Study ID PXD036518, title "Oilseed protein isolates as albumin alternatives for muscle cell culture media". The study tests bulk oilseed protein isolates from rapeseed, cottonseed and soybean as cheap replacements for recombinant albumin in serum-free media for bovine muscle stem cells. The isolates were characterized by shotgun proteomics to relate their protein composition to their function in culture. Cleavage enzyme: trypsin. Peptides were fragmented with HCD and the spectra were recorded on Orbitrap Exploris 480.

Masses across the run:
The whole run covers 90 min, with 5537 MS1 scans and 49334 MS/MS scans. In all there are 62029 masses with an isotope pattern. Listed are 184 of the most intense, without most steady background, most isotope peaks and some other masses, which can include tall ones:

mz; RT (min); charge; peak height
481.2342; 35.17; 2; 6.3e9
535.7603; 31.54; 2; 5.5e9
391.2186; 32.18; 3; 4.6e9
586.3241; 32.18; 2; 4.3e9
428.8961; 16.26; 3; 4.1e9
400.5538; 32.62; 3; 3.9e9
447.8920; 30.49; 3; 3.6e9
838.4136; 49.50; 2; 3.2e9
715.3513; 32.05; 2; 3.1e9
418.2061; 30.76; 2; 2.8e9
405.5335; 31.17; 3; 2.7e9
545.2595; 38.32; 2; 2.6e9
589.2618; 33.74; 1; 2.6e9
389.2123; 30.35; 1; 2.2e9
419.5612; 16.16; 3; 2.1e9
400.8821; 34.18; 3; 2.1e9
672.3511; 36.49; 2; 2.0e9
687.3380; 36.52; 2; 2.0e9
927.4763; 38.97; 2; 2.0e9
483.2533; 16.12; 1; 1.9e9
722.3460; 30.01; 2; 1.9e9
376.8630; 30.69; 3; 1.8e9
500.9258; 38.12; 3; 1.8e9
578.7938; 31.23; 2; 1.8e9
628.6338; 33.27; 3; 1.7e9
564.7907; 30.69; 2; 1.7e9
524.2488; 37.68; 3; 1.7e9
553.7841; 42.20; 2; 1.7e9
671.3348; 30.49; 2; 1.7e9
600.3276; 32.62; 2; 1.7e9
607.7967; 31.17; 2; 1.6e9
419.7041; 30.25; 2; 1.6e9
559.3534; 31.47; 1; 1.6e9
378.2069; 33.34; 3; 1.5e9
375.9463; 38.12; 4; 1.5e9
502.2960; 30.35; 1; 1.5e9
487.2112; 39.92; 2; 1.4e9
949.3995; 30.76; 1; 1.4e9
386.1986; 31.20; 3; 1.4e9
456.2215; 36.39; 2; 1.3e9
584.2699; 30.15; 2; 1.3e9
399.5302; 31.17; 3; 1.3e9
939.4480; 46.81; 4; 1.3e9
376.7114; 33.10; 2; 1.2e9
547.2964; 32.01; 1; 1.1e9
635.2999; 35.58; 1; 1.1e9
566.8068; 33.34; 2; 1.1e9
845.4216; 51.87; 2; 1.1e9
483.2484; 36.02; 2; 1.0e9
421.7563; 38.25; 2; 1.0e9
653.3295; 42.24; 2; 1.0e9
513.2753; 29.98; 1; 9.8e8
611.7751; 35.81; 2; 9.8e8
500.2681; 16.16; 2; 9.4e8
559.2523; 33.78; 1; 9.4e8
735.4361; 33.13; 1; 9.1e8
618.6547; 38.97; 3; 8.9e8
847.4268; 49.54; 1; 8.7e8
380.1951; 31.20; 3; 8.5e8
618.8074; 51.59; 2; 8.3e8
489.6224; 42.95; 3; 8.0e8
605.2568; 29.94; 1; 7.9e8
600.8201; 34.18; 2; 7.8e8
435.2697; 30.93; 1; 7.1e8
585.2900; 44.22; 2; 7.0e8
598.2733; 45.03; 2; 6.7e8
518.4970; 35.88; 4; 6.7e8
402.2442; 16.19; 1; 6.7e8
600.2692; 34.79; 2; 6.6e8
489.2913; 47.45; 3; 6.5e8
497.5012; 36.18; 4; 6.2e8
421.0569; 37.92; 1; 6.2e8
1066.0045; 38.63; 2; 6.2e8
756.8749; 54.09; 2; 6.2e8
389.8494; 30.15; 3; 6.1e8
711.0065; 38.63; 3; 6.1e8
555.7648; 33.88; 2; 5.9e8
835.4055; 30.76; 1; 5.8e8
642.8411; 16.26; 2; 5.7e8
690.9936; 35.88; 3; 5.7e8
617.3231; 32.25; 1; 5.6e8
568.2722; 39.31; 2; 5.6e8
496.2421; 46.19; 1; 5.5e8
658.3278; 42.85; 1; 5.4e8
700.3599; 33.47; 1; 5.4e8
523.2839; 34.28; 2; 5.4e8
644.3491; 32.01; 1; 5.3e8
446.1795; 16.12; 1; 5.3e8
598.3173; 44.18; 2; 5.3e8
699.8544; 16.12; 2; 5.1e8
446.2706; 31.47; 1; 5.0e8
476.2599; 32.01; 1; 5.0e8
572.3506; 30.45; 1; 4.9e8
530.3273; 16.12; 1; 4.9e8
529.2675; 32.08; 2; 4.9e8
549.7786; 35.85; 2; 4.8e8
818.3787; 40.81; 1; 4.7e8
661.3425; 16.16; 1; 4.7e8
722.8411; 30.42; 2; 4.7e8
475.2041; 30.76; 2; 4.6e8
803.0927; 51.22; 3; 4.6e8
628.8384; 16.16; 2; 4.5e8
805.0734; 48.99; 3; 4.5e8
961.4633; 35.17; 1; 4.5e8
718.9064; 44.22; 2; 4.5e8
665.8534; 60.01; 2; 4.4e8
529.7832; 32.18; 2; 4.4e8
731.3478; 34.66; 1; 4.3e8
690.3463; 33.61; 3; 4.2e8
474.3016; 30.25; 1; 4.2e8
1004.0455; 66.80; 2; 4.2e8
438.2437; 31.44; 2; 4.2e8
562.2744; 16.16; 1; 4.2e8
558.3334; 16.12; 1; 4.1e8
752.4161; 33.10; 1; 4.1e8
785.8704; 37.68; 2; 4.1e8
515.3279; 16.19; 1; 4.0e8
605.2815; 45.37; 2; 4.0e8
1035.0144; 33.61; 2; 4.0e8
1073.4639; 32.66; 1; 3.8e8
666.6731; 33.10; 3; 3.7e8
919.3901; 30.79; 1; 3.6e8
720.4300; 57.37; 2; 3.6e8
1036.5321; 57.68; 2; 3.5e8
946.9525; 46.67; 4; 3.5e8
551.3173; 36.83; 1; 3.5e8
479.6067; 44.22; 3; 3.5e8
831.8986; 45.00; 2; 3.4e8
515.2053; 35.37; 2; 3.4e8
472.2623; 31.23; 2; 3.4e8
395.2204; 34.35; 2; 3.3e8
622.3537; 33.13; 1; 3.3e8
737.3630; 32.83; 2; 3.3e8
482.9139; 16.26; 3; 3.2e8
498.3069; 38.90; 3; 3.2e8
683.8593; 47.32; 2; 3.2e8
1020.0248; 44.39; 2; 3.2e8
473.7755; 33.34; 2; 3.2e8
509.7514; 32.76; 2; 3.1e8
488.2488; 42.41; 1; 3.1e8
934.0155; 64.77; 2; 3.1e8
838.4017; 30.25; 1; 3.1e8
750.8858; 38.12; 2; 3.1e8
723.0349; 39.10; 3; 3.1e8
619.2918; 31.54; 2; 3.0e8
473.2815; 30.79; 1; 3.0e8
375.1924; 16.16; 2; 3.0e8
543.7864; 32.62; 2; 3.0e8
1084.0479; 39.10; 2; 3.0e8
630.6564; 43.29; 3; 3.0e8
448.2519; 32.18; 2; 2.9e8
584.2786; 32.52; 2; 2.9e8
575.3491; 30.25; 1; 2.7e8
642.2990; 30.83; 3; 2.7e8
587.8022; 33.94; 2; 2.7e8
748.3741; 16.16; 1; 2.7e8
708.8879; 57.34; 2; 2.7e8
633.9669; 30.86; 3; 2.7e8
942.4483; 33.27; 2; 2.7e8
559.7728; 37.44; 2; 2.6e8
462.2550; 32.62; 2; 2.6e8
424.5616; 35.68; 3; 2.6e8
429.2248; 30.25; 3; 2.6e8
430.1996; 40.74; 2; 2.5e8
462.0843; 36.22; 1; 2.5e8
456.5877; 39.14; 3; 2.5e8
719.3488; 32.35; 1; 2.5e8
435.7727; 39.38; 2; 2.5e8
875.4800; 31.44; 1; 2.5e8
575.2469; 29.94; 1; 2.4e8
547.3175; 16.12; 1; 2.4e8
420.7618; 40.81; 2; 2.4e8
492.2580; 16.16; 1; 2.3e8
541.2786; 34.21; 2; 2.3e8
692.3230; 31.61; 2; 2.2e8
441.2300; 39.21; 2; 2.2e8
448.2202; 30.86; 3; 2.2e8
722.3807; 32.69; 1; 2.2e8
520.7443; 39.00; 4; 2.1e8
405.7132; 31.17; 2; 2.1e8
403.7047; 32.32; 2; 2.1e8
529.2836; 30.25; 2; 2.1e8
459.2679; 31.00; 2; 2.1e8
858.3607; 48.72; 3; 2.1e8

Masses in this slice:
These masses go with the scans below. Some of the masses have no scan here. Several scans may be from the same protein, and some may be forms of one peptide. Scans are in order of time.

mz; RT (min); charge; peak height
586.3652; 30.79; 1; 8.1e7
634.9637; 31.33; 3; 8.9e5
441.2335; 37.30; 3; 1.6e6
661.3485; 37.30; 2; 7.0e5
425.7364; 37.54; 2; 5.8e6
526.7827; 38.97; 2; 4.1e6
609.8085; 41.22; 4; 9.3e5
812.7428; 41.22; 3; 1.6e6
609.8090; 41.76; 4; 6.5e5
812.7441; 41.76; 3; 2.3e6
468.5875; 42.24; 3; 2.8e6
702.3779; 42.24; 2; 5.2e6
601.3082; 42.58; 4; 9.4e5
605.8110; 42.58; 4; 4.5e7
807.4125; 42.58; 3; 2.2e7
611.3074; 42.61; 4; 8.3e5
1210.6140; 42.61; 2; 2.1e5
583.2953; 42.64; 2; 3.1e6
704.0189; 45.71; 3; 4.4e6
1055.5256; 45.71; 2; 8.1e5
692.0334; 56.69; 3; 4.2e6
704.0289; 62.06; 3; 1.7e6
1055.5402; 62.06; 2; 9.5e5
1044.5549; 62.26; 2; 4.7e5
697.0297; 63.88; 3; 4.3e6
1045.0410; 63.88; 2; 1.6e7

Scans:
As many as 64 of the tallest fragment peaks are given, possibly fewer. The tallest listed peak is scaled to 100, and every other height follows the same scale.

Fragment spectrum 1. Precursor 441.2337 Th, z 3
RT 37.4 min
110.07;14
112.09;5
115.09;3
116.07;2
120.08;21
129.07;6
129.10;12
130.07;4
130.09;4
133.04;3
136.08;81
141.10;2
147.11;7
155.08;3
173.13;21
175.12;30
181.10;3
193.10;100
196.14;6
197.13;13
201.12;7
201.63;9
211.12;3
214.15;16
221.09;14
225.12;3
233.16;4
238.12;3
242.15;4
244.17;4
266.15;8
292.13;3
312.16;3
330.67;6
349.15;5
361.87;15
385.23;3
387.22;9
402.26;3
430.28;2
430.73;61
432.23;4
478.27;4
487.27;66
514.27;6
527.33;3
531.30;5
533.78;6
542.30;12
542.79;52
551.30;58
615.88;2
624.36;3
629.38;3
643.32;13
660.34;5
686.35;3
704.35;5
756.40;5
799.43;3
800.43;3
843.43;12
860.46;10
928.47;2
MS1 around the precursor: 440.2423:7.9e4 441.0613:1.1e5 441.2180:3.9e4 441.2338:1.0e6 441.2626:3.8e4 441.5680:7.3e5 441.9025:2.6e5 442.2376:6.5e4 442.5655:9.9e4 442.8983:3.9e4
Candidate peptides:
* GYQISLEEARR - 0.99
Labelled peaks:
- 112.09: imm. R-NH3
- 136.08: imm. Y
- 173.13: int(IS-CO)
- 175.12: y1
- 193.10: a2
- 201.12: int(IS)
- 201.63: y3(2+)
- 214.15: int(QI-CO)
- 221.09: b2
- 242.15: int(QI)
- 266.15: y4(2+)
- 292.13: int(YQ)
- 330.67: y5(2+)
- 349.15: b3
- 385.23: y3-NH3
- 387.22: y6(2+)
- 402.26: y3
- 430.73: y7(2+)
- 478.27: y8-H2O(2+)
- 487.27: y8(2+)
- 514.27: y4-NH3
- 531.30: y4
- 542.30: y9-H2O(2+)
- 542.79: y9-NH3(2+)
- 551.30: y9(2+)
- 643.32: y5-NH3
- 660.34: y5
- 756.40: y6-NH3
- 843.43: y7-NH3
- 860.46: y7

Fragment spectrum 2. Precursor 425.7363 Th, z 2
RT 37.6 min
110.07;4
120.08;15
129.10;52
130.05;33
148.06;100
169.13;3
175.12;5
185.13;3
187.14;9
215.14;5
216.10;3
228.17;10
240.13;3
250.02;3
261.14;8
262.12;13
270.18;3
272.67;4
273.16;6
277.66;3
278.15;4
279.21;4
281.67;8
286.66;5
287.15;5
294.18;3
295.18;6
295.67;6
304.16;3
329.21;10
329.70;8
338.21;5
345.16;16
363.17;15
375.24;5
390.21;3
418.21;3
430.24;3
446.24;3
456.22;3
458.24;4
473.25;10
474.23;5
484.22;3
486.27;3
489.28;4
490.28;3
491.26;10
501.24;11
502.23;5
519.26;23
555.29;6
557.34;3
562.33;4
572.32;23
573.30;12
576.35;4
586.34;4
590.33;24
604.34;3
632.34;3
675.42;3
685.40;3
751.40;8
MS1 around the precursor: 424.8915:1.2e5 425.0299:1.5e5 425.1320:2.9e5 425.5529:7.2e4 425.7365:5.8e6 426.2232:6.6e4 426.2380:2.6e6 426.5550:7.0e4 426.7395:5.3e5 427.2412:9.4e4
Candidate peptides:
* VKFNTIE - 0.99
Labelled peaks:
- 120.08: imm. F
- 130.05: y1-H2O
- 148.06: y1
- 187.14: int(TI-CO)
- 215.14: int(TI)
- 216.10: int(NT)
- 228.17: b2
- 261.14: y2
- 262.12: int(FN)
- 286.66: b5-H2O(2+)
- 287.15: b5-NH3(2+)
- 295.67: b5(2+)
- 345.16: int(FNT-H2O)
- 363.17: int(FNT)
- 375.24: b3
- 390.21: int(KFN)
- 489.28: b4
- 491.26: int(KFNT)
- 562.33: a5
- 572.32: b5-H2O
- 573.30: b5-NH3
- 590.33: b5
- 685.40: b6-H2O
- 751.40: y6

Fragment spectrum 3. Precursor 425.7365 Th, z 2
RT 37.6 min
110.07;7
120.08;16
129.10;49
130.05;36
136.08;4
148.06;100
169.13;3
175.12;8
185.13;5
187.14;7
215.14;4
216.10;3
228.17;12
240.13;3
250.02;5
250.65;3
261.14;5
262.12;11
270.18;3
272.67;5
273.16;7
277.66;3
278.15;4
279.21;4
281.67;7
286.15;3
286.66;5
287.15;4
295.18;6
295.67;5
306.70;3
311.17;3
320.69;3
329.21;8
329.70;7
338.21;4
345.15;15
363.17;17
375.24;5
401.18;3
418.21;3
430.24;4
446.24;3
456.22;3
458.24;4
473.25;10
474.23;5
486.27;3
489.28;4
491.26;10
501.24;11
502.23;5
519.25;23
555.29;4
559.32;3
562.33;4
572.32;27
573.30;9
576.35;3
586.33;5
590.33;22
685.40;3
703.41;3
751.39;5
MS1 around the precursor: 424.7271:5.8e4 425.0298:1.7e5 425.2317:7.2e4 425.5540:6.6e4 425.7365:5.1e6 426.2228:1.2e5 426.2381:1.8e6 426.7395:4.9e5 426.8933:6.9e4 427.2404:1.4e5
Same precursor as scan 2 and at about the same time. Shared peaks include that scan's b2, b3, b4, b5, b5(2+), y1, y2 and y6.
Candidate peptides:
* VKFNTIE - 0.99
Labelled peaks:
- 120.08: imm. F
- 130.05: y1-H2O
- 148.06: y1
- 187.14: int(TI-CO)
- 215.14: int(TI)
- 216.10: int(NT)
- 228.17: b2
- 261.14: y2
- 262.12: int(FN)
- 286.66: b5-H2O(2+)
- 287.15: b5-NH3(2+)
- 295.67: b5(2+)
- 345.15: int(FNT-H2O)
- 363.17: int(FNT)
- 375.24: b3
- 489.28: b4
- 491.26: int(KFNT)
- 562.33: a5
- 572.32: b5-H2O
- 573.30: b5-NH3
- 590.33: b5
- 685.40: b6-H2O
- 703.41: b6
- 751.39: y6

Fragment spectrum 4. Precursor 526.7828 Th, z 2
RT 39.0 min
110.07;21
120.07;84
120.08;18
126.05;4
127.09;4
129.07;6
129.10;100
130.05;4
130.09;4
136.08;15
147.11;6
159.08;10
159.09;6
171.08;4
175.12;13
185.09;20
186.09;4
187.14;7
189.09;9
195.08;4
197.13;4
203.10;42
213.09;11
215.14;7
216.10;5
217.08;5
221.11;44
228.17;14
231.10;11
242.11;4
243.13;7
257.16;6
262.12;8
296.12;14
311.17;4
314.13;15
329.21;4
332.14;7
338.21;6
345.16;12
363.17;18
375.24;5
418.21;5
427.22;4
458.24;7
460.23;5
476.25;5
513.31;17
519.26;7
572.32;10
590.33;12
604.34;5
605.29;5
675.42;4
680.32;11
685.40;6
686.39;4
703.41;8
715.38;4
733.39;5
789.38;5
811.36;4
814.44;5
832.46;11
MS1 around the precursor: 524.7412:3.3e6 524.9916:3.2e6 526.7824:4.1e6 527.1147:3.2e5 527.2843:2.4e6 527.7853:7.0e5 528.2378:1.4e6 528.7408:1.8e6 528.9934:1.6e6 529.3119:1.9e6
Relative to scan 3, this peptide measures about 202.09 Da heavier. Recurring here: that scan's b2, b3, b5 and b6.
Candidate peptides:
* VKFNTIETT - 0.98
Labelled peaks:
- 120.07: y1
- 120.08: imm. F
- 203.10: y2-H2O
- 221.11: y2
- 228.17: b2
- 332.14: y3-H2O
- 345.16: int(FNT-H2O)
- 363.17: int(FNT)
- 375.24: b3
- 476.25: int(FNTI)
- 572.32: b5-H2O
- 590.33: b5
- 675.42: a6
- 685.40: b6-H2O
- 686.39: b6-NH3
- 703.41: b6
- 814.44: b7-H2O
- 832.46: b7

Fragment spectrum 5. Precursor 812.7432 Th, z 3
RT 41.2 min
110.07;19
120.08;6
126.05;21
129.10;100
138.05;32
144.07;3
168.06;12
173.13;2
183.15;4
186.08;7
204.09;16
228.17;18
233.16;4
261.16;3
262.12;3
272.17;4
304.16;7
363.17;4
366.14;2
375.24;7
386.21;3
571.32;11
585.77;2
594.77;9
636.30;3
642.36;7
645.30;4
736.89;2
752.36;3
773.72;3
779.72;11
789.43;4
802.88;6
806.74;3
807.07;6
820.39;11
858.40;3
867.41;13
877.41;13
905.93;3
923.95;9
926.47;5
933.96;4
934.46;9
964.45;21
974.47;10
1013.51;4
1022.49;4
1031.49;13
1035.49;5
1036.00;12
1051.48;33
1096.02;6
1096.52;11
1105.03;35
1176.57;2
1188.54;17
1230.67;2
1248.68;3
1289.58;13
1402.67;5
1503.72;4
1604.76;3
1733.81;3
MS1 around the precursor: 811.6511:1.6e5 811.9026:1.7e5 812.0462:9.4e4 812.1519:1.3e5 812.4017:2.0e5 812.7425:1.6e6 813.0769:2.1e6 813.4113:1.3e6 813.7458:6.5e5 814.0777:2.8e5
Compared with scan 4, this peptide measures about 1383.66 Da heavier. Shared peaks include that scan's b2 and b3. Moved by the same mass: scan 4's y1 to 1503.72 (y15 here), y2 to 1604.76 (y16 here).
Candidate peptides:
* VKFNTIETTLTHSSGP(ox)ASYGGPR - 0.70
Labelled peaks:
- 110.07: imm. H
- 120.08: imm. F
- 228.17: b2
- 262.12: int(FN)
- 272.17: y2
- 363.17: int(FNT)
- 375.24: b3
- 386.21: y4
- 585.77: y12-H2O(2+)
- 594.77: y12(2+)
- 636.30: y6
- 645.30: y13(2+)
- 736.89: b13(2+)
- 752.36: y15(2+)
- 779.72: y22(3+)
- 802.88: y16(2+)
- 806.74: parent-H2O(3+)
- 807.07: parent-NH3(3+)
- 820.39: y8
- 858.40: y17-H2O(2+)
- 867.41: y17(2+)
- 877.41: y9
- 923.95: y18(2+)
- 964.45: y10
- 974.47: y19(2+)
- 1022.49: y20-H2O(2+)
- 1031.49: y20(2+)
- 1051.48: y11
- 1096.02: y21-H2O(2+)
- 1096.52: y21-NH3(2+)
- 1105.03: y21(2+)
- 1188.54: y12
- 1230.67: b11-H2O
- 1248.68: b11
- 1289.58: y13
- 1402.67: y14
- 1503.72: y15
- 1604.76: y16
- 1733.81: y17

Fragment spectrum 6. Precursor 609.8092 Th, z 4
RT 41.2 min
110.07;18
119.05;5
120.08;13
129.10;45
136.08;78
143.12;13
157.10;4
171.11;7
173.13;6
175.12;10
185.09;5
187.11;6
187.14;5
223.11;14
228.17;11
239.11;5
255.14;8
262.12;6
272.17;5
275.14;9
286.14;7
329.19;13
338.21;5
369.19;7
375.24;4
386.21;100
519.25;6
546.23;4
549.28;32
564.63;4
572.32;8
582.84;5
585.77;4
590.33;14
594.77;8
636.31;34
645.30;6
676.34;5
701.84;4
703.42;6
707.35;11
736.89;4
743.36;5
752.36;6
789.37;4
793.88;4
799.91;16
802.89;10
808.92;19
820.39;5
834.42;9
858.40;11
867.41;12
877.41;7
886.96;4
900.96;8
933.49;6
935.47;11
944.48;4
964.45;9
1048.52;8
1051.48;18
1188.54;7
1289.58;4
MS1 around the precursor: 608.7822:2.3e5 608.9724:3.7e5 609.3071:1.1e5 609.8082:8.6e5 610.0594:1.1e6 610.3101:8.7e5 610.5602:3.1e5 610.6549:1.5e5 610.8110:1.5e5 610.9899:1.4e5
Relative to scan 4, the neutral mass is about 1383.66 Da heavier. The peaks in common include scan 4's b2, b3, b5 and b6.
Candidate peptides:
* VKFNTIETTLTHSSGP(ox)ASYGGPR - 0.90
Labelled peaks:
- 110.07: imm. H
- 120.08: imm. F
- 136.08: imm. Y
- 157.10: int(P(ox)A-CO)
- 175.12: y1
- 185.09: int(P(ox)A)
- 228.17: b2
- 239.11: int(TH)
- 255.14: y2-NH3
- 262.12: int(FN)
- 272.17: y2
- 275.14: y5(2+)
- 329.19: y3
- 369.19: y4-NH3
- 375.24: b3
- 386.21: y4
- 549.28: y5
- 572.32: b5-H2O
- 585.77: y12-H2O(2+)
- 590.33: b5
- 594.77: y12(2+)
- 636.31: y6
- 645.30: y13(2+)
- 701.84: y14(2+)
- 703.42: b6
- 707.35: y7
- 736.89: b13(2+)
- 743.36: y15-H2O(2+)
- 752.36: y15(2+)
- 793.88: y16-H2O(2+)
- 799.91: b15-H2O(2+)
- 802.89: y16(2+)
- 808.92: b15(2+)
- 820.39: y8
- 858.40: y17-H2O(2+)
- 867.41: y17(2+)
- 877.41: y9
- 900.96: b17(2+)
- 933.49: b8
- 935.47: b18-H2O(2+)
- 944.48: b18(2+)
- 964.45: y10
- 1051.48: y11
- 1188.54: y12
- 1289.58: y13

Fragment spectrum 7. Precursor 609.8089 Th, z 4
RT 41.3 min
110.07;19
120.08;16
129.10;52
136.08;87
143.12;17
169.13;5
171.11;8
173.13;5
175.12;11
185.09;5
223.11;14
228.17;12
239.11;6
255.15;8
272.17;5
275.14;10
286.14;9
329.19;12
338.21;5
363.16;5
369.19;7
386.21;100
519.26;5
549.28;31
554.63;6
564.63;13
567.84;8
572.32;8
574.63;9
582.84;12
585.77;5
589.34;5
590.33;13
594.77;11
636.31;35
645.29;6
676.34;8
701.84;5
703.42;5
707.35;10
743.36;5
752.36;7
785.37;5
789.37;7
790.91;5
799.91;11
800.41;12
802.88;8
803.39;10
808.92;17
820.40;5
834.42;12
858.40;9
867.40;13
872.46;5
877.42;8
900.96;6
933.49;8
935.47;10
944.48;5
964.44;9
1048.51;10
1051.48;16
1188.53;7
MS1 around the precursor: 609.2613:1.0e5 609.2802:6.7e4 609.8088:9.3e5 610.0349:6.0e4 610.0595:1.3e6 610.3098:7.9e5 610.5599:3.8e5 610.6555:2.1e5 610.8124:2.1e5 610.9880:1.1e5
The same precursor as scan 6 and at about the same time. Recurring here: scan 6's y11, y12, y12(2+), y13(2+), y14(2+), y15(2+), y16(2+) and y17(2+).
Candidate peptides:
* VKFNTIETTLTHSSGP(ox)ASYGGPR - 0.90
Labelled peaks:
- 110.07: imm. H
- 120.08: imm. F
- 136.08: imm. Y
- 175.12: y1
- 185.09: int(P(ox)A)
- 228.17: b2
- 239.11: int(TH)
- 255.15: y2-NH3
- 272.17: y2
- 275.14: y5(2+)
- 329.19: y3
- 363.16: int(FNT)
- 369.19: y4-NH3
- 386.21: y4
- 549.28: y5
- 572.32: b5-H2O
- 585.77: y12-H2O(2+)
- 590.33: b5
- 594.77: y12(2+)
- 636.31: y6
- 645.29: y13(2+)
- 701.84: y14(2+)
- 703.42: b6
- 707.35: y7
- 743.36: y15-H2O(2+)
- 752.36: y15(2+)
- 799.91: b15-H2O(2+)
- 800.41: b15-H2O(2+) 13C
- 802.88: y16(2+)
- 803.39: y16(2+) 13C
- 808.92: b15(2+)
- 820.40: y8
- 858.40: y17-H2O(2+)
- 867.40: y17(2+)
- 877.42: y9
- 900.96: b17(2+)
- 935.47: b18-H2O(2+)
- 944.48: b18(2+)
- 964.44: y10
- 1051.48: y11
- 1188.53: y12

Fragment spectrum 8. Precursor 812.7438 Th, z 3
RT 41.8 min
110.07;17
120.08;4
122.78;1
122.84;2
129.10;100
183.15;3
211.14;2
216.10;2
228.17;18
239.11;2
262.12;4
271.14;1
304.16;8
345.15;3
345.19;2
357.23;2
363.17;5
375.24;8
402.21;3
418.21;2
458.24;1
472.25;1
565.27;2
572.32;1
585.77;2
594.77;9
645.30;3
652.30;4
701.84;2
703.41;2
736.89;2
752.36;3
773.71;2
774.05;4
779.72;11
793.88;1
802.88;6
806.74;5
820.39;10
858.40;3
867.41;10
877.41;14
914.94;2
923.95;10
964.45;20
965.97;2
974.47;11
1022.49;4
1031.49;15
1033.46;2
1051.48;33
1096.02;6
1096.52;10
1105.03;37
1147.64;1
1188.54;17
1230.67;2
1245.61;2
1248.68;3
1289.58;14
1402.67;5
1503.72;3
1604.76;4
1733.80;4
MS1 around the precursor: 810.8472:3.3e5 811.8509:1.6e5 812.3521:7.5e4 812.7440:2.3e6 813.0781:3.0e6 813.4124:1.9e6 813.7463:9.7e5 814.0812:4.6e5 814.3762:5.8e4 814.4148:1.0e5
The same neutral mass as scan 6, at another charge. A modification may sit on another residue here, which would move the fragments between the two sites. The peaks in common include scan 6's y12, y12(2+), y13, y13(2+), y14(2+), y15(2+), y16(2+) and y17(2+).
Candidate peptides:
* VKFNTIETTLTHSSGPASYGGP(ox)R - 0.75
Labelled peaks:
- 110.07: imm. H
- 120.08: imm. F
- 211.14: b2-NH3
- 216.10: int(NT)
- 228.17: b2
- 239.11: int(TH)
- 262.12: int(FN)
- 271.14: y2-NH3
- 345.15: int(FNT-H2O)
- 345.19: y3
- 357.23: b3-H2O
- 363.17: int(FNT)
- 375.24: b3
- 402.21: y4
- 472.25: b4-NH3
- 565.27: y5
- 572.32: b5-H2O
- 585.77: y12-H2O(2+)
- 594.77: y12(2+)
- 645.30: y13(2+)
- 652.30: y6
- 701.84: y14(2+)
- 703.41: b6
- 736.89: b13(2+)
- 752.36: y15(2+)
- 779.72: y22(3+)
- 793.88: y16-H2O(2+)
- 802.88: y16(2+)
- 806.74: parent-H2O(3+)
- 820.39: y8
- 858.40: y17-H2O(2+)
- 867.41: y17(2+)
- 877.41: y9
- 914.94: y18-H2O(2+)
- 923.95: y18(2+)
- 964.45: y10
- 974.47: y19(2+)
- 1022.49: y20-H2O(2+)
- 1031.49: y20(2+)
- 1033.46: y11-H2O
- 1051.48: y11
- 1096.02: y21-H2O(2+)
- 1096.52: y21-NH3(2+)
- 1105.03: y21(2+)
- 1147.64: b10
- 1188.54: y12
- 1230.67: b11-H2O
- 1248.68: b11
- 1289.58: y13
- 1402.67: y14
- 1503.72: y15
- 1604.76: y16
- 1733.80: y17

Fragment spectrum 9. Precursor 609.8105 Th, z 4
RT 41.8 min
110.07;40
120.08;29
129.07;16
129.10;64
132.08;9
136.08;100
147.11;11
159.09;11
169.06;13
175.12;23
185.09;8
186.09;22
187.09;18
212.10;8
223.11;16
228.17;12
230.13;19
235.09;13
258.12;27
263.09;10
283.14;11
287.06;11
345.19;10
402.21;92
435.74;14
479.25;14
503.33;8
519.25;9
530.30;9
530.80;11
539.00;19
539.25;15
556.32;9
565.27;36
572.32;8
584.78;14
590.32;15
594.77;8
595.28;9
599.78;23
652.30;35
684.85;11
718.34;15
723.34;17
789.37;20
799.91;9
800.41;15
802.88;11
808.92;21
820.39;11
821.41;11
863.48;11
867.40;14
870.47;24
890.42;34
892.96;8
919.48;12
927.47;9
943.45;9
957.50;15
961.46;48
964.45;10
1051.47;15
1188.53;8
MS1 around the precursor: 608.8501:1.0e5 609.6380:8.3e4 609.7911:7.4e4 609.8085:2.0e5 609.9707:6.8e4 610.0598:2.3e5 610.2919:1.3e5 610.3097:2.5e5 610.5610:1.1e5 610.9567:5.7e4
The same precursor as scan 6. A modification may sit on another residue here, which would move the fragments between the two sites. Shared peaks include scan 6's y1, y8, y10, y11, y12, y12(2+), y16(2+) and y17(2+).
Candidate peptides:
* VKFNTIETTLTHSSGPASYGGP(ox)R - 0.75
Labelled peaks:
- 110.07: imm. H
- 120.08: imm. F
- 136.08: y2-NH3(2+)
- 175.12: y1
- 228.17: b2
- 283.14: y5(2+)
- 345.19: y3
- 402.21: y4
- 565.27: y5
- 572.32: b5-H2O
- 590.32: b5
- 594.77: y12(2+)
- 595.28: y12(2+) 13C
- 652.30: y6
- 684.85: b12-NH3(2+)
- 723.34: y7
- 799.91: b15-H2O(2+)
- 800.41: b15-H2O(2+) 13C
- 802.88: y16(2+)
- 808.92: b15(2+)
- 820.39: y8
- 867.40: y17(2+)
- 892.96: b17(2+)
- 927.47: b18-H2O(2+)
- 964.45: y10
- 1051.47: y11
- 1188.53: y12

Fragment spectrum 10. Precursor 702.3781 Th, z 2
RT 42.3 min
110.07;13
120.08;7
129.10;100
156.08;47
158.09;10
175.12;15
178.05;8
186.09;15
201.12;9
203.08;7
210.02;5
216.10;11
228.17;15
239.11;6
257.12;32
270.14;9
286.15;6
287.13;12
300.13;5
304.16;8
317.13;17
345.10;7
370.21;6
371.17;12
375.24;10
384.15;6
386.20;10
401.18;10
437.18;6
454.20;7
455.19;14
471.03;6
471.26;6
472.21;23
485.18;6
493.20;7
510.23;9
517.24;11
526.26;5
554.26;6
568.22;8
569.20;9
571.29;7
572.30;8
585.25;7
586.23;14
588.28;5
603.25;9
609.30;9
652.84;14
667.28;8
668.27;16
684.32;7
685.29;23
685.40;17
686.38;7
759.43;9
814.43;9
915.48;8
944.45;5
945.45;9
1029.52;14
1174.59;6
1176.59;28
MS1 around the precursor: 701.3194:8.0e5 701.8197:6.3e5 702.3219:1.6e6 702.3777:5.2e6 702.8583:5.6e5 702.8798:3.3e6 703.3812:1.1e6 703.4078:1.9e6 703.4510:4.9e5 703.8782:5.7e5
Relative to scan 4, this peptide measures about 351.19 Da heavier. Recurring here: that scan's b2 and b3. Moved by the same mass: that scan's y1 to 471.26 (y4 here), y2 to 572.30 (y5 here).
Candidate peptides:
* VKFNTIETTLTH - 0.99
Labelled peaks:
- 110.07: imm. H
- 120.08: imm. F
- 156.08: y1
- 228.17: b2
- 239.11: y2-H2O
- 257.12: y2
- 370.21: y3
- 375.24: b3
- 471.26: y4
- 572.30: y5
- 652.84: y11(2+)
- 685.40: b6-H2O
- 686.38: b6-NH3
- 814.43: y7
- 915.48: y8
- 1029.52: y9
- 1176.59: y10

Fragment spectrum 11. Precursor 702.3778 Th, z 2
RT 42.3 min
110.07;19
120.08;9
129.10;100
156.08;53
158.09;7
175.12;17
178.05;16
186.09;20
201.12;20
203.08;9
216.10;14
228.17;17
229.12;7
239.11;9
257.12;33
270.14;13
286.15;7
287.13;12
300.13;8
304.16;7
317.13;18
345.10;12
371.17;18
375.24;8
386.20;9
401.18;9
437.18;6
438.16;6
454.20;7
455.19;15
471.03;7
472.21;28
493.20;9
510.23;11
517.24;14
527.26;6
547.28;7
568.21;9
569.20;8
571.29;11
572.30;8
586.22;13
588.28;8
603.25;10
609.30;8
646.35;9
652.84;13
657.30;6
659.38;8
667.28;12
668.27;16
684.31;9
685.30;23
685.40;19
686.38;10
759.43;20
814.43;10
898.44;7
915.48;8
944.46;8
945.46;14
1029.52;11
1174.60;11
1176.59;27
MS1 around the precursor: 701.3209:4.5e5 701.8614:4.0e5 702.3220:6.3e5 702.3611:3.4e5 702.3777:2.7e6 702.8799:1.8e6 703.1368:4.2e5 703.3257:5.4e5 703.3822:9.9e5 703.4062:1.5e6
The same precursor as scan 10 and at about the same time. The peaks in common include scan 10's y1, y2, y5, y7, y8, y9, y10 and y11(2+).
Candidate peptides:
* VKFNTIETTLTH - 0.99
Labelled peaks:
- 110.07: imm. H
- 120.08: imm. F
- 156.08: y1
- 228.17: b2
- 239.11: y2-H2O
- 257.12: y2
- 375.24: b3
- 572.30: y5
- 652.84: y11(2+)
- 685.40: b6-H2O
- 686.38: b6-NH3
- 814.43: y7
- 915.48: y8
- 1029.52: y9
- 1176.59: y10

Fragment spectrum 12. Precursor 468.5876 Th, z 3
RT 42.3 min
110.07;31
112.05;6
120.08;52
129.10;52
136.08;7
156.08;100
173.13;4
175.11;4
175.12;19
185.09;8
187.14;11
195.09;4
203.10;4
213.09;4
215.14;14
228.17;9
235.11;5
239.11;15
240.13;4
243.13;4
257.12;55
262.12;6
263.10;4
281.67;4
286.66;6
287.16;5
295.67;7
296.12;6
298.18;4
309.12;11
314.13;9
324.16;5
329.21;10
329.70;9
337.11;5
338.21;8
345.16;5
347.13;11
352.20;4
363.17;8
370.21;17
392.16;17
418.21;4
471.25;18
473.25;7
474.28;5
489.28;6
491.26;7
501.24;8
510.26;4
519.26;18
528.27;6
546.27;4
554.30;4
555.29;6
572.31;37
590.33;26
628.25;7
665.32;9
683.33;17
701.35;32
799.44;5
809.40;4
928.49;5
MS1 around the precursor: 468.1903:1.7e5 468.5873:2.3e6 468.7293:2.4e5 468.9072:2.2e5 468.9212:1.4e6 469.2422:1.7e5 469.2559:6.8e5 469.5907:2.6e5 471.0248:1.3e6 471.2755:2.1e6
Same neutral mass as scan 11, at another charge and at about the same time. Recurring here: scan 11's b2, y1, y2 and y5.
Candidate peptides:
* VKFNTIETTLTH - 0.99
Labelled peaks:
- 110.07: imm. H
- 120.08: imm. F
- 156.08: y1
- 175.11: int(TT-CO)
- 185.09: int(TT-H2O)
- 187.14: int(TI-CO)
- 203.10: int(TT)
- 215.14: int(TI)
- 228.17: b2
- 239.11: y2-H2O
- 243.13: int(IE)
- 257.12: y2
- 262.12: int(FN)
- 286.66: b5-H2O(2+)
- 287.16: b5-NH3(2+)
- 295.67: b5(2+)
- 345.16: int(FNT-H2O)
- 352.20: y3-H2O
- 363.17: int(FNT)
- 370.21: y3
- 471.25: y4
- 489.28: b4
- 491.26: int(KFNT)
- 554.30: y5-H2O
- 572.31: y5
- 590.33: b5
- 683.33: y6-H2O
- 701.35: y6

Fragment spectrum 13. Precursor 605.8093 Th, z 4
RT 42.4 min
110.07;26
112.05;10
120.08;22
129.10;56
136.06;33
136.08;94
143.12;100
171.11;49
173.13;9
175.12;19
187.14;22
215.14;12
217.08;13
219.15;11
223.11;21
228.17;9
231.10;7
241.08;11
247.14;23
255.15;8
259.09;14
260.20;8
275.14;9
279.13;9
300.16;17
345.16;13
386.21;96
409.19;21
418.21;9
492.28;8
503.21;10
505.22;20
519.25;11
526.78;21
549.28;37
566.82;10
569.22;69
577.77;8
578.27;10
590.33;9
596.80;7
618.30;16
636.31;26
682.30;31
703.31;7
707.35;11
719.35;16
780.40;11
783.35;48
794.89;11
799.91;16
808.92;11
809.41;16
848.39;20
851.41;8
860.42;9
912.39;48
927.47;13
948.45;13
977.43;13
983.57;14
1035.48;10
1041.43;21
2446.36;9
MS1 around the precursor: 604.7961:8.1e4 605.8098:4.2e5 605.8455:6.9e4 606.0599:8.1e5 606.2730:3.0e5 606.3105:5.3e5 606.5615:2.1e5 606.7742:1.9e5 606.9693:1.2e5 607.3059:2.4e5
Relative to scan 7, the neutral mass is about 16.00 Da lighter. The peaks in common include scan 7's b5, b15(2+), y1, y4, y5, y5(2+), y6 and y7. Moved by the same mass, divided by the ion's charge: that scan's y10 to 948.45, y11 to 1035.48, y16(2+) to 794.89.
Candidate peptides:
* VKFNTIETTLTHSSGPASYGGPR - 0.99
Labelled peaks:
- 110.07: imm. H
- 120.08: imm. F
- 136.08: imm. Y
- 175.12: y1
- 228.17: b2
- 255.15: y2-NH3
- 275.14: y5(2+)
- 386.21: y4
- 549.28: y5
- 577.77: y12-H2O(2+)
- 578.27: y12-H2O(2+) 13C
- 590.33: b5
- 618.30: y6-H2O
- 636.31: y6
- 707.35: y7
- 780.40: b14(2+)
- 794.89: y16(2+)
- 799.91: b15-H2O(2+)
- 808.92: b15(2+)
- 809.41: b15(2+) 13C
- 927.47: b18-H2O(2+)
- 948.45: y10
- 1035.48: y11

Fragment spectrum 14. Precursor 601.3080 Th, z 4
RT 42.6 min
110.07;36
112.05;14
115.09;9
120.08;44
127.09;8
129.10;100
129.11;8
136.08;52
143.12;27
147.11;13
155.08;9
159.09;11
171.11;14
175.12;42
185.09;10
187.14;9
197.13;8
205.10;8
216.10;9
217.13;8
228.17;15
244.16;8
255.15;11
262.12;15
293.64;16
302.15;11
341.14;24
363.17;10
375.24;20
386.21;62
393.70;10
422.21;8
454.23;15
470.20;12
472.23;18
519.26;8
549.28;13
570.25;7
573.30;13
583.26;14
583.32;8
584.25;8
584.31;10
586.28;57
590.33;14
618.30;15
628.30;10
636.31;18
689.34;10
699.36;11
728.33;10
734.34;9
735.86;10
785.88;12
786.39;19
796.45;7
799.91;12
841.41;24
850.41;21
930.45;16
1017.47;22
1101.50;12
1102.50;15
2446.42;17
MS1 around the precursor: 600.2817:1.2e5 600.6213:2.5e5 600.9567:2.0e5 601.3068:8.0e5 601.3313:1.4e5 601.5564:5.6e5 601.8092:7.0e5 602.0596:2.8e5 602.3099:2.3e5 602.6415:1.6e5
Against scan 13, this peptide measures about 18.01 Da lighter. Shared peaks include scan 13's b2, b5, y1, y4 and y5. Shifted by that mass, divided by the ion's charge: that scan's y6 to 618.30, y7 to 689.34, y10 to 930.45, y11 to 1017.47, y16(2+) to 785.88.
Candidate peptides:
* VKFNTIETTLTHSSGPAS(-h2o)YGGPR - 0.85
Labelled peaks:
- 110.07: imm. H
- 120.08: imm. F
- 127.09: int(GP-CO)
- 136.08: imm. Y
- 155.08: int(GP)
- 175.12: y1
- 216.10: int(NT)
- 228.17: b2
- 255.15: y2-NH3
- 262.12: int(FN)
- 363.17: int(FNT)
- 375.24: b3
- 386.21: y4
- 393.70: y8(2+)
- 422.21: y9(2+)
- 549.28: y5
- 573.30: b5-NH3
- 590.33: b5
- 618.30: y6
- 628.30: y13(2+)
- 689.34: y7
- 785.88: y16(2+)
- 786.39: y8
- 799.91: b15-H2O(2+)
- 841.41: y17-H2O(2+)
- 850.41: y17(2+)
- 930.45: y10
- 1017.47: y11

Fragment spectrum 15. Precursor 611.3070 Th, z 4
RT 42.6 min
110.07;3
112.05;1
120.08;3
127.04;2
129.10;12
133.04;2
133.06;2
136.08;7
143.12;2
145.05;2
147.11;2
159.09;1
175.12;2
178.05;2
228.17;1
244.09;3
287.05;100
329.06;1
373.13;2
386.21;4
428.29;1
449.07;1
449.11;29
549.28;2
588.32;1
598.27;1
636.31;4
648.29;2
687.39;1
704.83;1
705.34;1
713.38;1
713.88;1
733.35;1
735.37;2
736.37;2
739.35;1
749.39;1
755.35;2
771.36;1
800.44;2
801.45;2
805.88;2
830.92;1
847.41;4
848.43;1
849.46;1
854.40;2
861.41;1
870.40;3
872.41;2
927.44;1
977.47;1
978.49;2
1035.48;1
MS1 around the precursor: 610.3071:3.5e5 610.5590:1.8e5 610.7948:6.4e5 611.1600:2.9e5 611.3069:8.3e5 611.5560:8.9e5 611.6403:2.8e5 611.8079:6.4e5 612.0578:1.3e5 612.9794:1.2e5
Candidate peptides: no confident match

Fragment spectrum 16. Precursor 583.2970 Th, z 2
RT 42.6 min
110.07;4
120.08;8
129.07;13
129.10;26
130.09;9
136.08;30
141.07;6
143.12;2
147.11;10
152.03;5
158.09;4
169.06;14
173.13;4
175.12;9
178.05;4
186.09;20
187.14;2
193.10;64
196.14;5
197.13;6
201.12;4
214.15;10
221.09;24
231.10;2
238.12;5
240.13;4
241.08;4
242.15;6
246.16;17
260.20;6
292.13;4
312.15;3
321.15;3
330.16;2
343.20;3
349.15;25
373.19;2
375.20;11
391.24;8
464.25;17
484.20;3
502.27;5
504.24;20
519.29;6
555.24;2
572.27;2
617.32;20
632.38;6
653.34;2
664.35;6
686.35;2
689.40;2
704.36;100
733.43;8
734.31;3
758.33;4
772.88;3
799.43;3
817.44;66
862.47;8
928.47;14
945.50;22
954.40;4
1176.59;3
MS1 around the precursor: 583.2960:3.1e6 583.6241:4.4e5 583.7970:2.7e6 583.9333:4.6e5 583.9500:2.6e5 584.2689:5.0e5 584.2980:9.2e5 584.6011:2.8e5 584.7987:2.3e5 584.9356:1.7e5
Relative to scan 1, this peptide measures about 156.10 Da lighter. Shared peaks include scan 1's b2, b3 and y1. Moved by the same mass: that scan's y3 to 246.16 (y2 here), y4 to 375.20 (y3 here), y5 to 504.24 (y4 here), y7 to 704.36 (y6 here).
Candidate peptides:
* GYQISLEEAR - 0.99
Labelled peaks:
- 136.08: imm. Y
- 158.09: y1-NH3
- 173.13: int(IS-CO)
- 175.12: y1
- 193.10: a2
- 201.12: int(IS)
- 214.15: int(QI-CO)
- 221.09: b2
- 242.15: int(QI)
- 246.16: y2
- 292.13: int(YQ)
- 312.15: int(SLE-H2O)
- 321.15: a3
- 330.16: int(SLE)
- 349.15: b3
- 375.20: y3
- 464.25: y8-H2O(2+)
- 504.24: y4
- 617.32: y5
- 686.35: y6-H2O
- 704.36: y6
- 799.43: y7-H2O
- 817.44: y7
- 928.47: y8-NH3
- 945.50: y8

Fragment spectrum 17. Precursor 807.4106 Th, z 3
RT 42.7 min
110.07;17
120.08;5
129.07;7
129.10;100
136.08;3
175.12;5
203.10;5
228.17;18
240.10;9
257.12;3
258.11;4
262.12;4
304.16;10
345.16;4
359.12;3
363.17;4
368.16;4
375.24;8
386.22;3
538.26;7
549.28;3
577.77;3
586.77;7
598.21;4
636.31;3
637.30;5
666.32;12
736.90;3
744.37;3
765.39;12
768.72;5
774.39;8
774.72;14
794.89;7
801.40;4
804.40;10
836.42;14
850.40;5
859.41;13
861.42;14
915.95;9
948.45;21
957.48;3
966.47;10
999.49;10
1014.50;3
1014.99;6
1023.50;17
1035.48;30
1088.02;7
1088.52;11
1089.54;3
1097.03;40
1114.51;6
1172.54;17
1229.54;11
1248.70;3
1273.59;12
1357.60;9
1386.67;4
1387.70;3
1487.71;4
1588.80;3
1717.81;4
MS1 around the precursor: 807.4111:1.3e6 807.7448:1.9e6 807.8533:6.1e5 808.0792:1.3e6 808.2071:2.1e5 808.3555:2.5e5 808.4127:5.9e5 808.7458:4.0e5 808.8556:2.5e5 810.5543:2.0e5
The same neutral mass as scan 13, in a different charge state and at about the same time. Shared peaks include scan 13's b2, y1, y4, y5, y6, y10, y11 and y16(2+).
Candidate peptides:
* VKFNTIETTLTHSSGPASYGGPR - 0.99
Labelled peaks:
- 110.07: imm. H
- 120.08: imm. F
- 136.08: imm. Y
- 175.12: y1
- 203.10: int(TT)
- 228.17: b2
- 262.12: int(FN)
- 345.16: int(FNT-H2O)
- 363.17: int(FNT)
- 375.24: b3
- 386.22: y4
- 549.28: y5
- 577.77: y12-H2O(2+)
- 586.77: y12(2+)
- 636.31: y6
- 637.30: y13(2+)
- 774.39: y22(3+)
- 774.72: y22(3+) 13C
- 794.89: y16(2+)
- 801.40: parent-H2O(3+)
- 804.40: y8
- 850.40: y17-H2O(2+)
- 859.41: y17(2+)
- 861.42: y9
- 915.95: y18(2+)
- 948.45: y10
- 966.47: y19(2+)
- 1014.99: y20-NH3(2+)
- 1023.50: y20(2+)
- 1035.48: y11
- 1088.02: y21-H2O(2+)
- 1088.52: y21-NH3(2+)
- 1097.03: y21(2+)
- 1172.54: y12
- 1273.59: y13
- 1386.67: y14
- 1717.81: y17

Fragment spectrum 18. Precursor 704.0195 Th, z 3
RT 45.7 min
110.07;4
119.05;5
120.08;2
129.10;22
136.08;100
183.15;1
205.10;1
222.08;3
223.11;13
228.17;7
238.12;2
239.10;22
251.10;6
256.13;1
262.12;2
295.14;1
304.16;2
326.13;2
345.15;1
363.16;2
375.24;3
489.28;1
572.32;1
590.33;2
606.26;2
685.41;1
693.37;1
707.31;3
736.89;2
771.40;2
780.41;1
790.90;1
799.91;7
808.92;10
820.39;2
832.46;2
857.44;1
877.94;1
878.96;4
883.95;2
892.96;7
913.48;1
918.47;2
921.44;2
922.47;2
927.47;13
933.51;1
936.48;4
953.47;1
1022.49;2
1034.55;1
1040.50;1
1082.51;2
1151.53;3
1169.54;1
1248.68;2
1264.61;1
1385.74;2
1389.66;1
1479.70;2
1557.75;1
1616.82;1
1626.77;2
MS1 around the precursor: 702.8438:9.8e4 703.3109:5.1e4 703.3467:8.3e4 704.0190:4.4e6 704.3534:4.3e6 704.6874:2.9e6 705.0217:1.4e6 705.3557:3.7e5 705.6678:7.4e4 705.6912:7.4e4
Compared with scan 13, the neutral mass is about 310.17 Da lighter. Recurring here: that scan's b2, b5, b14(2+) and b15(2+). Moved by the same mass: that scan's y5 to 239.10 (y2 here), y6 to 326.13 (y3 here).
Candidate peptides:
* VKFNTIETTLTHSSGPASYG - 0.98
Labelled peaks:
- 110.07: imm. H
- 120.08: imm. F
- 136.08: imm. Y
- 223.11: int(SY-CO)
- 228.17: b2
- 238.12: int(PAS-H2O)
- 239.10: y2
- 251.10: int(SY)
- 256.13: int(PAS)
- 262.12: int(FN)
- 326.13: y3
- 345.15: int(FNT-H2O)
- 363.16: int(FNT)
- 375.24: b3
- 489.28: b4
- 572.32: b5-H2O
- 590.33: b5
- 685.41: b6-H2O
- 693.37: b12(2+)
- 736.89: b13(2+)
- 771.40: b14-H2O(2+)
- 780.41: b14(2+)
- 799.91: b15-H2O(2+)
- 808.92: b15(2+)
- 832.46: b7
- 857.44: b16(2+)
- 883.95: b17-H2O(2+)
- 892.96: b17(2+)
- 927.47: b18-H2O(2+)
- 933.51: b8
- 936.48: b18(2+)
- 1034.55: b9
- 1248.68: b11
- 1385.74: b12
- 1616.82: b15

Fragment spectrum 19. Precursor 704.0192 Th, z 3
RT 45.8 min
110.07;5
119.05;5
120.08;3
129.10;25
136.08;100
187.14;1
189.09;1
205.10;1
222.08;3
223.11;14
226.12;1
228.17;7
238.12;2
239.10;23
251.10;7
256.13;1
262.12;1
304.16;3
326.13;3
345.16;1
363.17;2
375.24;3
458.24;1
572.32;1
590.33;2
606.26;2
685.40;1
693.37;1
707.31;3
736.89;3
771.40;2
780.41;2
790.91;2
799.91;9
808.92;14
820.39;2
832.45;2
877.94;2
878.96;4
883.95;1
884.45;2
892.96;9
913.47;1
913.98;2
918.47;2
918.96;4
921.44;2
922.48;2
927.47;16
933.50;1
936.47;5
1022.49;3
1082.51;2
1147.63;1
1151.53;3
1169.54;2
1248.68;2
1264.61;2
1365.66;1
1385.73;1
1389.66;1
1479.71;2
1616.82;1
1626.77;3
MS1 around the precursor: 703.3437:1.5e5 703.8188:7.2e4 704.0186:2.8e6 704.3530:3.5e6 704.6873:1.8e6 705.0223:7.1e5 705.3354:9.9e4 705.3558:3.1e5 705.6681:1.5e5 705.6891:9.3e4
The same precursor as scan 18 and at about the same time. Shared peaks include scan 18's b13(2+), b14(2+), b15, b15(2+), b17(2+), b18(2+), y2 and y3.
Candidate peptides:
* VKFNTIETTLTHSSGPASYG - 0.98
Labelled peaks:
- 110.07: imm. H
- 120.08: imm. F
- 136.08: imm. Y
- 223.11: int(SY-CO)
- 226.12: int(GPA)
- 228.17: b2
- 238.12: int(PAS-H2O)
- 239.10: y2
- 251.10: int(SY)
- 256.13: int(PAS)
- 262.12: int(FN)
- 326.13: y3
- 345.16: int(FNT-H2O)
- 363.17: int(FNT)
- 375.24: b3
- 572.32: b5-H2O
- 590.33: b5
- 685.40: b6-H2O
- 693.37: b12(2+)
- 736.89: b13(2+)
- 771.40: b14-H2O(2+)
- 780.41: b14(2+)
- 799.91: b15-H2O(2+)
- 808.92: b15(2+)
- 832.45: b7
- 883.95: b17-H2O(2+)
- 884.45: b17-NH3(2+)
- 892.96: b17(2+)
- 927.47: b18-H2O(2+)
- 933.50: b8
- 936.47: b18(2+)
- 1147.63: b10
- 1248.68: b11
- 1385.73: b12
- 1616.82: b15

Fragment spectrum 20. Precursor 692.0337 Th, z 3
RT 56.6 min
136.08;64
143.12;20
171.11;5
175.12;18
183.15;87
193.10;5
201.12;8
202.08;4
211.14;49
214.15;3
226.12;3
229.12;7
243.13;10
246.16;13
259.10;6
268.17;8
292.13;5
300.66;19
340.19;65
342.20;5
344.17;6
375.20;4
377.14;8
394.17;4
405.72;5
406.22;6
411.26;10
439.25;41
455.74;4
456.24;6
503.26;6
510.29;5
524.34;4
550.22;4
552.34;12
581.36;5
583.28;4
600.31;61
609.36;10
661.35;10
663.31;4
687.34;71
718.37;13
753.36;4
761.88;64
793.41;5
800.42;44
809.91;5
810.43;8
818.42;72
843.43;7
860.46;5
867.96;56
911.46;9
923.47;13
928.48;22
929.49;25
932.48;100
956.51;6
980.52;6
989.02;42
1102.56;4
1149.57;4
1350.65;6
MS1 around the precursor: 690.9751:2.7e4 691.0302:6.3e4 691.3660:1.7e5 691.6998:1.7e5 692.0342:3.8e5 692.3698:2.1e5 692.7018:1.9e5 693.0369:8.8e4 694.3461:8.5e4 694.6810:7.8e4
Candidate peptides:
* PLEVISNGYQISLEEARR - 0.99
Labelled peaks:
- 136.08: imm. Y
- 175.12: y1
- 183.15: a2
- 201.12: int(IS)
- 202.08: int(SN)
- 211.14: b2
- 229.12: int(EV)
- 243.13: int(LE)
- 259.10: int(SNG)
- 292.13: int(YQ)
- 340.19: b3
- 342.20: int(LEV)
- 411.26: a4
- 439.25: b4
- 524.34: a5
- 552.34: b5
- 661.35: y11(2+)
- 718.37: y12(2+)
- 753.36: y13-NH3(2+)
- 761.88: y13(2+)
- 793.41: b8-NH3
- 809.91: y14-NH3(2+)
- 810.43: b8
- 818.42: y14(2+)
- 843.43: y7-NH3
- 860.46: y7
- 867.96: y15(2+)
- 923.47: y16-H2O(2+)
- 932.48: y16(2+)
- 956.51: y8-NH3
- 989.02: y17(2+)

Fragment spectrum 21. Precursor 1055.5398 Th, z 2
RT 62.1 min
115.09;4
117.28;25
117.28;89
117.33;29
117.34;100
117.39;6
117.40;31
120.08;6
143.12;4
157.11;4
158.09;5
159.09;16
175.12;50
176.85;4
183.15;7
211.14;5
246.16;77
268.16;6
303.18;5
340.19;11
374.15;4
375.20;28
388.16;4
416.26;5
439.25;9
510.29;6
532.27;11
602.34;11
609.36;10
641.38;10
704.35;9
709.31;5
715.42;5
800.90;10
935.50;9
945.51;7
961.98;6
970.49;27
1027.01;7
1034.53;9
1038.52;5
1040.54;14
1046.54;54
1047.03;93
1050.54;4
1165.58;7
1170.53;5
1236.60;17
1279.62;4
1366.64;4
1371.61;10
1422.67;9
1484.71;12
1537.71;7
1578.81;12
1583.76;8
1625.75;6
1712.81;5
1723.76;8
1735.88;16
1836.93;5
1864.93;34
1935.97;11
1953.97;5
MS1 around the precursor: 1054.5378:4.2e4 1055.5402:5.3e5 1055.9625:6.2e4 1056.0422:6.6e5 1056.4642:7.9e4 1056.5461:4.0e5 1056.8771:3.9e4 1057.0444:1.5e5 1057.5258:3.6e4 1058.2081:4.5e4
Compared with scan 16, this peptide measures about 944.49 Da heavier. Recurring here: that scan's y1, y2, y3 and y6. Shifted by that mass: that scan's b2 to 1165.58 (b11 here).
Candidate peptides:
* GLPLEVISNGYQISLEEAR + a sodium ion in place of a proton (+21.982 Da) (site open) - 0.90
Labelled peaks:
- 143.12: a2
- 157.11: y1-H2O
- 158.09: y1-NH3
- 175.12: y1
- 183.15: int(LP-CO)
- 211.14: int(LP)
- 246.16: y2
- 268.16: b3
- 375.20: y3
- 532.27: b5
- 704.35: y6
- 945.51: b9
- 961.98: y17-NH3(2+)
- 970.49: y17(2+)
- 1027.01: y18(2+)
- 1046.54: parent-H2O(2+)
- 1047.03: parent-NH3(2+)
- 1165.58: b11
- 1279.62: y11
- 1366.64: y12
- 1578.81: y14
- 1712.81: y15-NH3
- 1735.88: b16
- 1836.93: a17
- 1864.93: b17
- 1935.97: b18

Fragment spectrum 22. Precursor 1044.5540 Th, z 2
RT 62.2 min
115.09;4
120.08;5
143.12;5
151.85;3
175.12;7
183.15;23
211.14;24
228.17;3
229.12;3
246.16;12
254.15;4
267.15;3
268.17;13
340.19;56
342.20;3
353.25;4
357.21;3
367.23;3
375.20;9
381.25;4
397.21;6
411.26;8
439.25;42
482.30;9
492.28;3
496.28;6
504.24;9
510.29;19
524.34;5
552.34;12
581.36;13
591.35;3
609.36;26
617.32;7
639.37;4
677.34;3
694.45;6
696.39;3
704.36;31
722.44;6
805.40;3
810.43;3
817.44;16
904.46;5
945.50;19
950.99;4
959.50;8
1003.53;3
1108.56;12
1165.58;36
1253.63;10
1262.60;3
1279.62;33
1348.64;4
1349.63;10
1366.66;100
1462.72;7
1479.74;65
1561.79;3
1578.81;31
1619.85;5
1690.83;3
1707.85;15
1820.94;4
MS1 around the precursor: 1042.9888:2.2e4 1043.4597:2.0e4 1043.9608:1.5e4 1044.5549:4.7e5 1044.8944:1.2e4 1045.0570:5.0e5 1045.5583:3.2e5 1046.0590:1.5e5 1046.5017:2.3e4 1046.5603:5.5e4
Against scan 21, the neutral mass is about 21.97 Da lighter. Recurring here: that scan's b3, y1, y2, y3, y6, y11, y12 and y14. Shifted by that mass, divided by the ion's charge: that scan's b5 to 510.29, y17(2+) to 959.50.
Candidate peptides:
* GLPLEVISNGYQISLEEAR - 0.99
Labelled peaks:
- 143.12: a2
- 175.12: y1
- 183.15: int(LP-CO)
- 211.14: int(LP)
- 229.12: int(EV)
- 246.16: y2
- 268.17: b3
- 340.19: int(PLE)
- 342.20: int(LEV)
- 353.25: a4
- 375.20: y3
- 381.25: b4
- 439.25: int(PLEV)
- 482.30: a5
- 492.28: b5-H2O
- 504.24: y4
- 510.29: b5
- 552.34: int(PLEVI)
- 581.36: a6
- 591.35: b6-H2O
- 609.36: b6
- 617.32: y5
- 639.37: int(PLEVIS)
- 694.45: a7
- 704.36: y6
- 722.44: b7
- 817.44: y7
- 945.50: y8
- 950.99: y17-NH3(2+)
- 959.50: y17(2+)
- 1108.56: y9
- 1165.58: y10
- 1262.60: y11-NH3
- 1279.62: y11
- 1348.64: y12-H2O
- 1349.63: y12-NH3
- 1366.66: y12
- 1462.72: y13-NH3
- 1479.74: y13
- 1561.79: y14-NH3
- 1578.81: y14
- 1690.83: y15-NH3
- 1707.85: y15
- 1820.94: y16

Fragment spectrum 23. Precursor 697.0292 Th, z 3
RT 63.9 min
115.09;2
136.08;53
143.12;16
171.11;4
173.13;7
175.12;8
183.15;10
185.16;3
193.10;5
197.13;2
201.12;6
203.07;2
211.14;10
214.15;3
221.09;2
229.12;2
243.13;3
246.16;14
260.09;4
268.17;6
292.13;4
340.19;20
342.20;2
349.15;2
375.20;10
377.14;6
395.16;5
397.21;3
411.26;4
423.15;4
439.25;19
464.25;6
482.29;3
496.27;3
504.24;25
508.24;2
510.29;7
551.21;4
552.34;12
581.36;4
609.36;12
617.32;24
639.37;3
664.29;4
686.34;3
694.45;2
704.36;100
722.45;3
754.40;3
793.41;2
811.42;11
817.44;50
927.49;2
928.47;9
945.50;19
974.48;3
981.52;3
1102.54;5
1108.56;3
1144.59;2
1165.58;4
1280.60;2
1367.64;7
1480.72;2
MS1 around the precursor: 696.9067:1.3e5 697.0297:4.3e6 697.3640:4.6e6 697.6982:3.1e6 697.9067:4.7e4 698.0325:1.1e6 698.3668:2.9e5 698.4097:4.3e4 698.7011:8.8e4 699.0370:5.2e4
Against scan 22, this peptide measures about 0.97 Da heavier. Shared peaks include that scan's y3, y4, y5, y6, y7, y8, y9 and y10. Moved by the same mass: scan 22's y11 to 1280.60, y12 to 1367.64, y13 to 1480.72.
Candidate peptides:
* GLPLEVISN(deam)GYQISLEEAR - 0.98
Labelled peaks:
- 136.08: imm. Y
- 143.12: a2
- 171.11: b2
- 173.13: int(IS-CO)
- 175.12: y1
- 183.15: int(LP-CO)
- 193.10: int(GY-CO)
- 201.12: int(IS)
- 203.07: int(SN(deam))
- 211.14: int(LP)
- 221.09: int(GY)
- 229.12: int(EV)
- 243.13: int(LE)
- 246.16: y2
- 260.09: int(SN(deam)G)
- 268.17: b3
- 292.13: int(YQ)
- 340.19: int(PLE)
- 342.20: int(LEV)
- 349.15: int(GYQ)
- 375.20: y3
- 423.15: int(SN(deam)GY)
- 439.25: int(PLEV)
- 464.25: y8-H2O(2+)
- 482.29: a5
- 504.24: y4
- 510.29: b5
- 552.34: int(PLEVI)
- 581.36: a6
- 609.36: b6
- 617.32: y5
- 639.37: int(PLEVIS)
- 686.34: y6-H2O
- 694.45: a7
- 704.36: y6
- 722.45: b7
- 817.44: y7
- 927.49: y8-H2O
- 928.47: y8-NH3
- 945.50: y8
- 981.52: b10
- 1108.56: y9
- 1144.59: b11
- 1165.58: y10
- 1280.60: y11
- 1367.64: y12
- 1480.72: y13

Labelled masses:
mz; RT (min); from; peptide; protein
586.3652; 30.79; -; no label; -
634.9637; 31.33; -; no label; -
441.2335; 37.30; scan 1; GYQISLEEARR; CRUA (or a close relative)
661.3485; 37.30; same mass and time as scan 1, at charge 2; GYQISLEEARR; CRUA (or a close relative)
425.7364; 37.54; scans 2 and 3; VKFNTIE; CRUA (or a close relative)
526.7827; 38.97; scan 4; VKFNTIETT; CRUA (or a close relative)
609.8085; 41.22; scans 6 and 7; VKFNTIETTLTHSSGP(ox)ASYGGPR; CRUA (or a close relative)
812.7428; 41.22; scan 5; VKFNTIETTLTHSSGP(ox)ASYGGPR (uncertain); CRUA (or a close relative), if the peptide is right
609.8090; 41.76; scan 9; VKFNTIETTLTHSSGPASYGGP(ox)R (uncertain); CRUA (or a close relative), if the peptide is right
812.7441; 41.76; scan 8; VKFNTIETTLTHSSGPASYGGP(ox)R (uncertain); CRUA (or a close relative), if the peptide is right
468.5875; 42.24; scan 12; VKFNTIETTLTH; CRUA (or a close relative)
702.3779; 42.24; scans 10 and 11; VKFNTIETTLTH; CRUA (or a close relative)
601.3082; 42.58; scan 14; VKFNTIETTLTHSSGPAS(-h2o)YGGPR; CRUA (or a close relative)
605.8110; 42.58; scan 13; VKFNTIETTLTHSSGPASYGGPR; CRUA (or a close relative)
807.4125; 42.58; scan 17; VKFNTIETTLTHSSGPASYGGPR; CRUA (or a close relative)
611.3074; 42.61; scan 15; no label; -
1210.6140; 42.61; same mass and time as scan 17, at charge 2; VKFNTIETTLTHSSGPASYGGPR; CRUA (or a close relative)
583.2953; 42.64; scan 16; GYQISLEEAR; CRUA (or a close relative)
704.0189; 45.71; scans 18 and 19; VKFNTIETTLTHSSGPASYG; CRUA (or a close relative)
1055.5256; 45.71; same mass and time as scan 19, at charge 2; VKFNTIETTLTHSSGPASYG; CRUA (or a close relative)
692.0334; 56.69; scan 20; PLEVISNGYQISLEEARR; CRUA (or a close relative)
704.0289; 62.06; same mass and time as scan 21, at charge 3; GLPLEVISNGYQISLEEAR + a sodium ion in place of a proton (+21.982 Da) (site open); CRUA (or a close relative)
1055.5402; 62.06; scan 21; GLPLEVISNGYQISLEEAR plus a sodium ion in place of a proton (+21.982 Da), site not determined; CRUA (or a close relative)
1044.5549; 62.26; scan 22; GLPLEVISNGYQISLEEAR; CRUA (or a close relative)
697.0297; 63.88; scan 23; GLPLEVISN(deam)GYQISLEEAR; CRUA (or a close relative)
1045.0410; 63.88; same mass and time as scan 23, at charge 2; GLPLEVISN(deam)GYQISLEEAR; CRUA (or a close relative)

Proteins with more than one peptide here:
- Scans 1, 2, 3, 4, 6, 7, 10, 11, 12, 13, 14, 16, 17, 18, 19, 20, 21, 22 and 23: 9 peptides of Cruciferin (CRUA, P11090). These scans cover residues 442-484 of its 488 residues. Each could also come from a close relative. Scans 5, 8 and 9 may belong here too.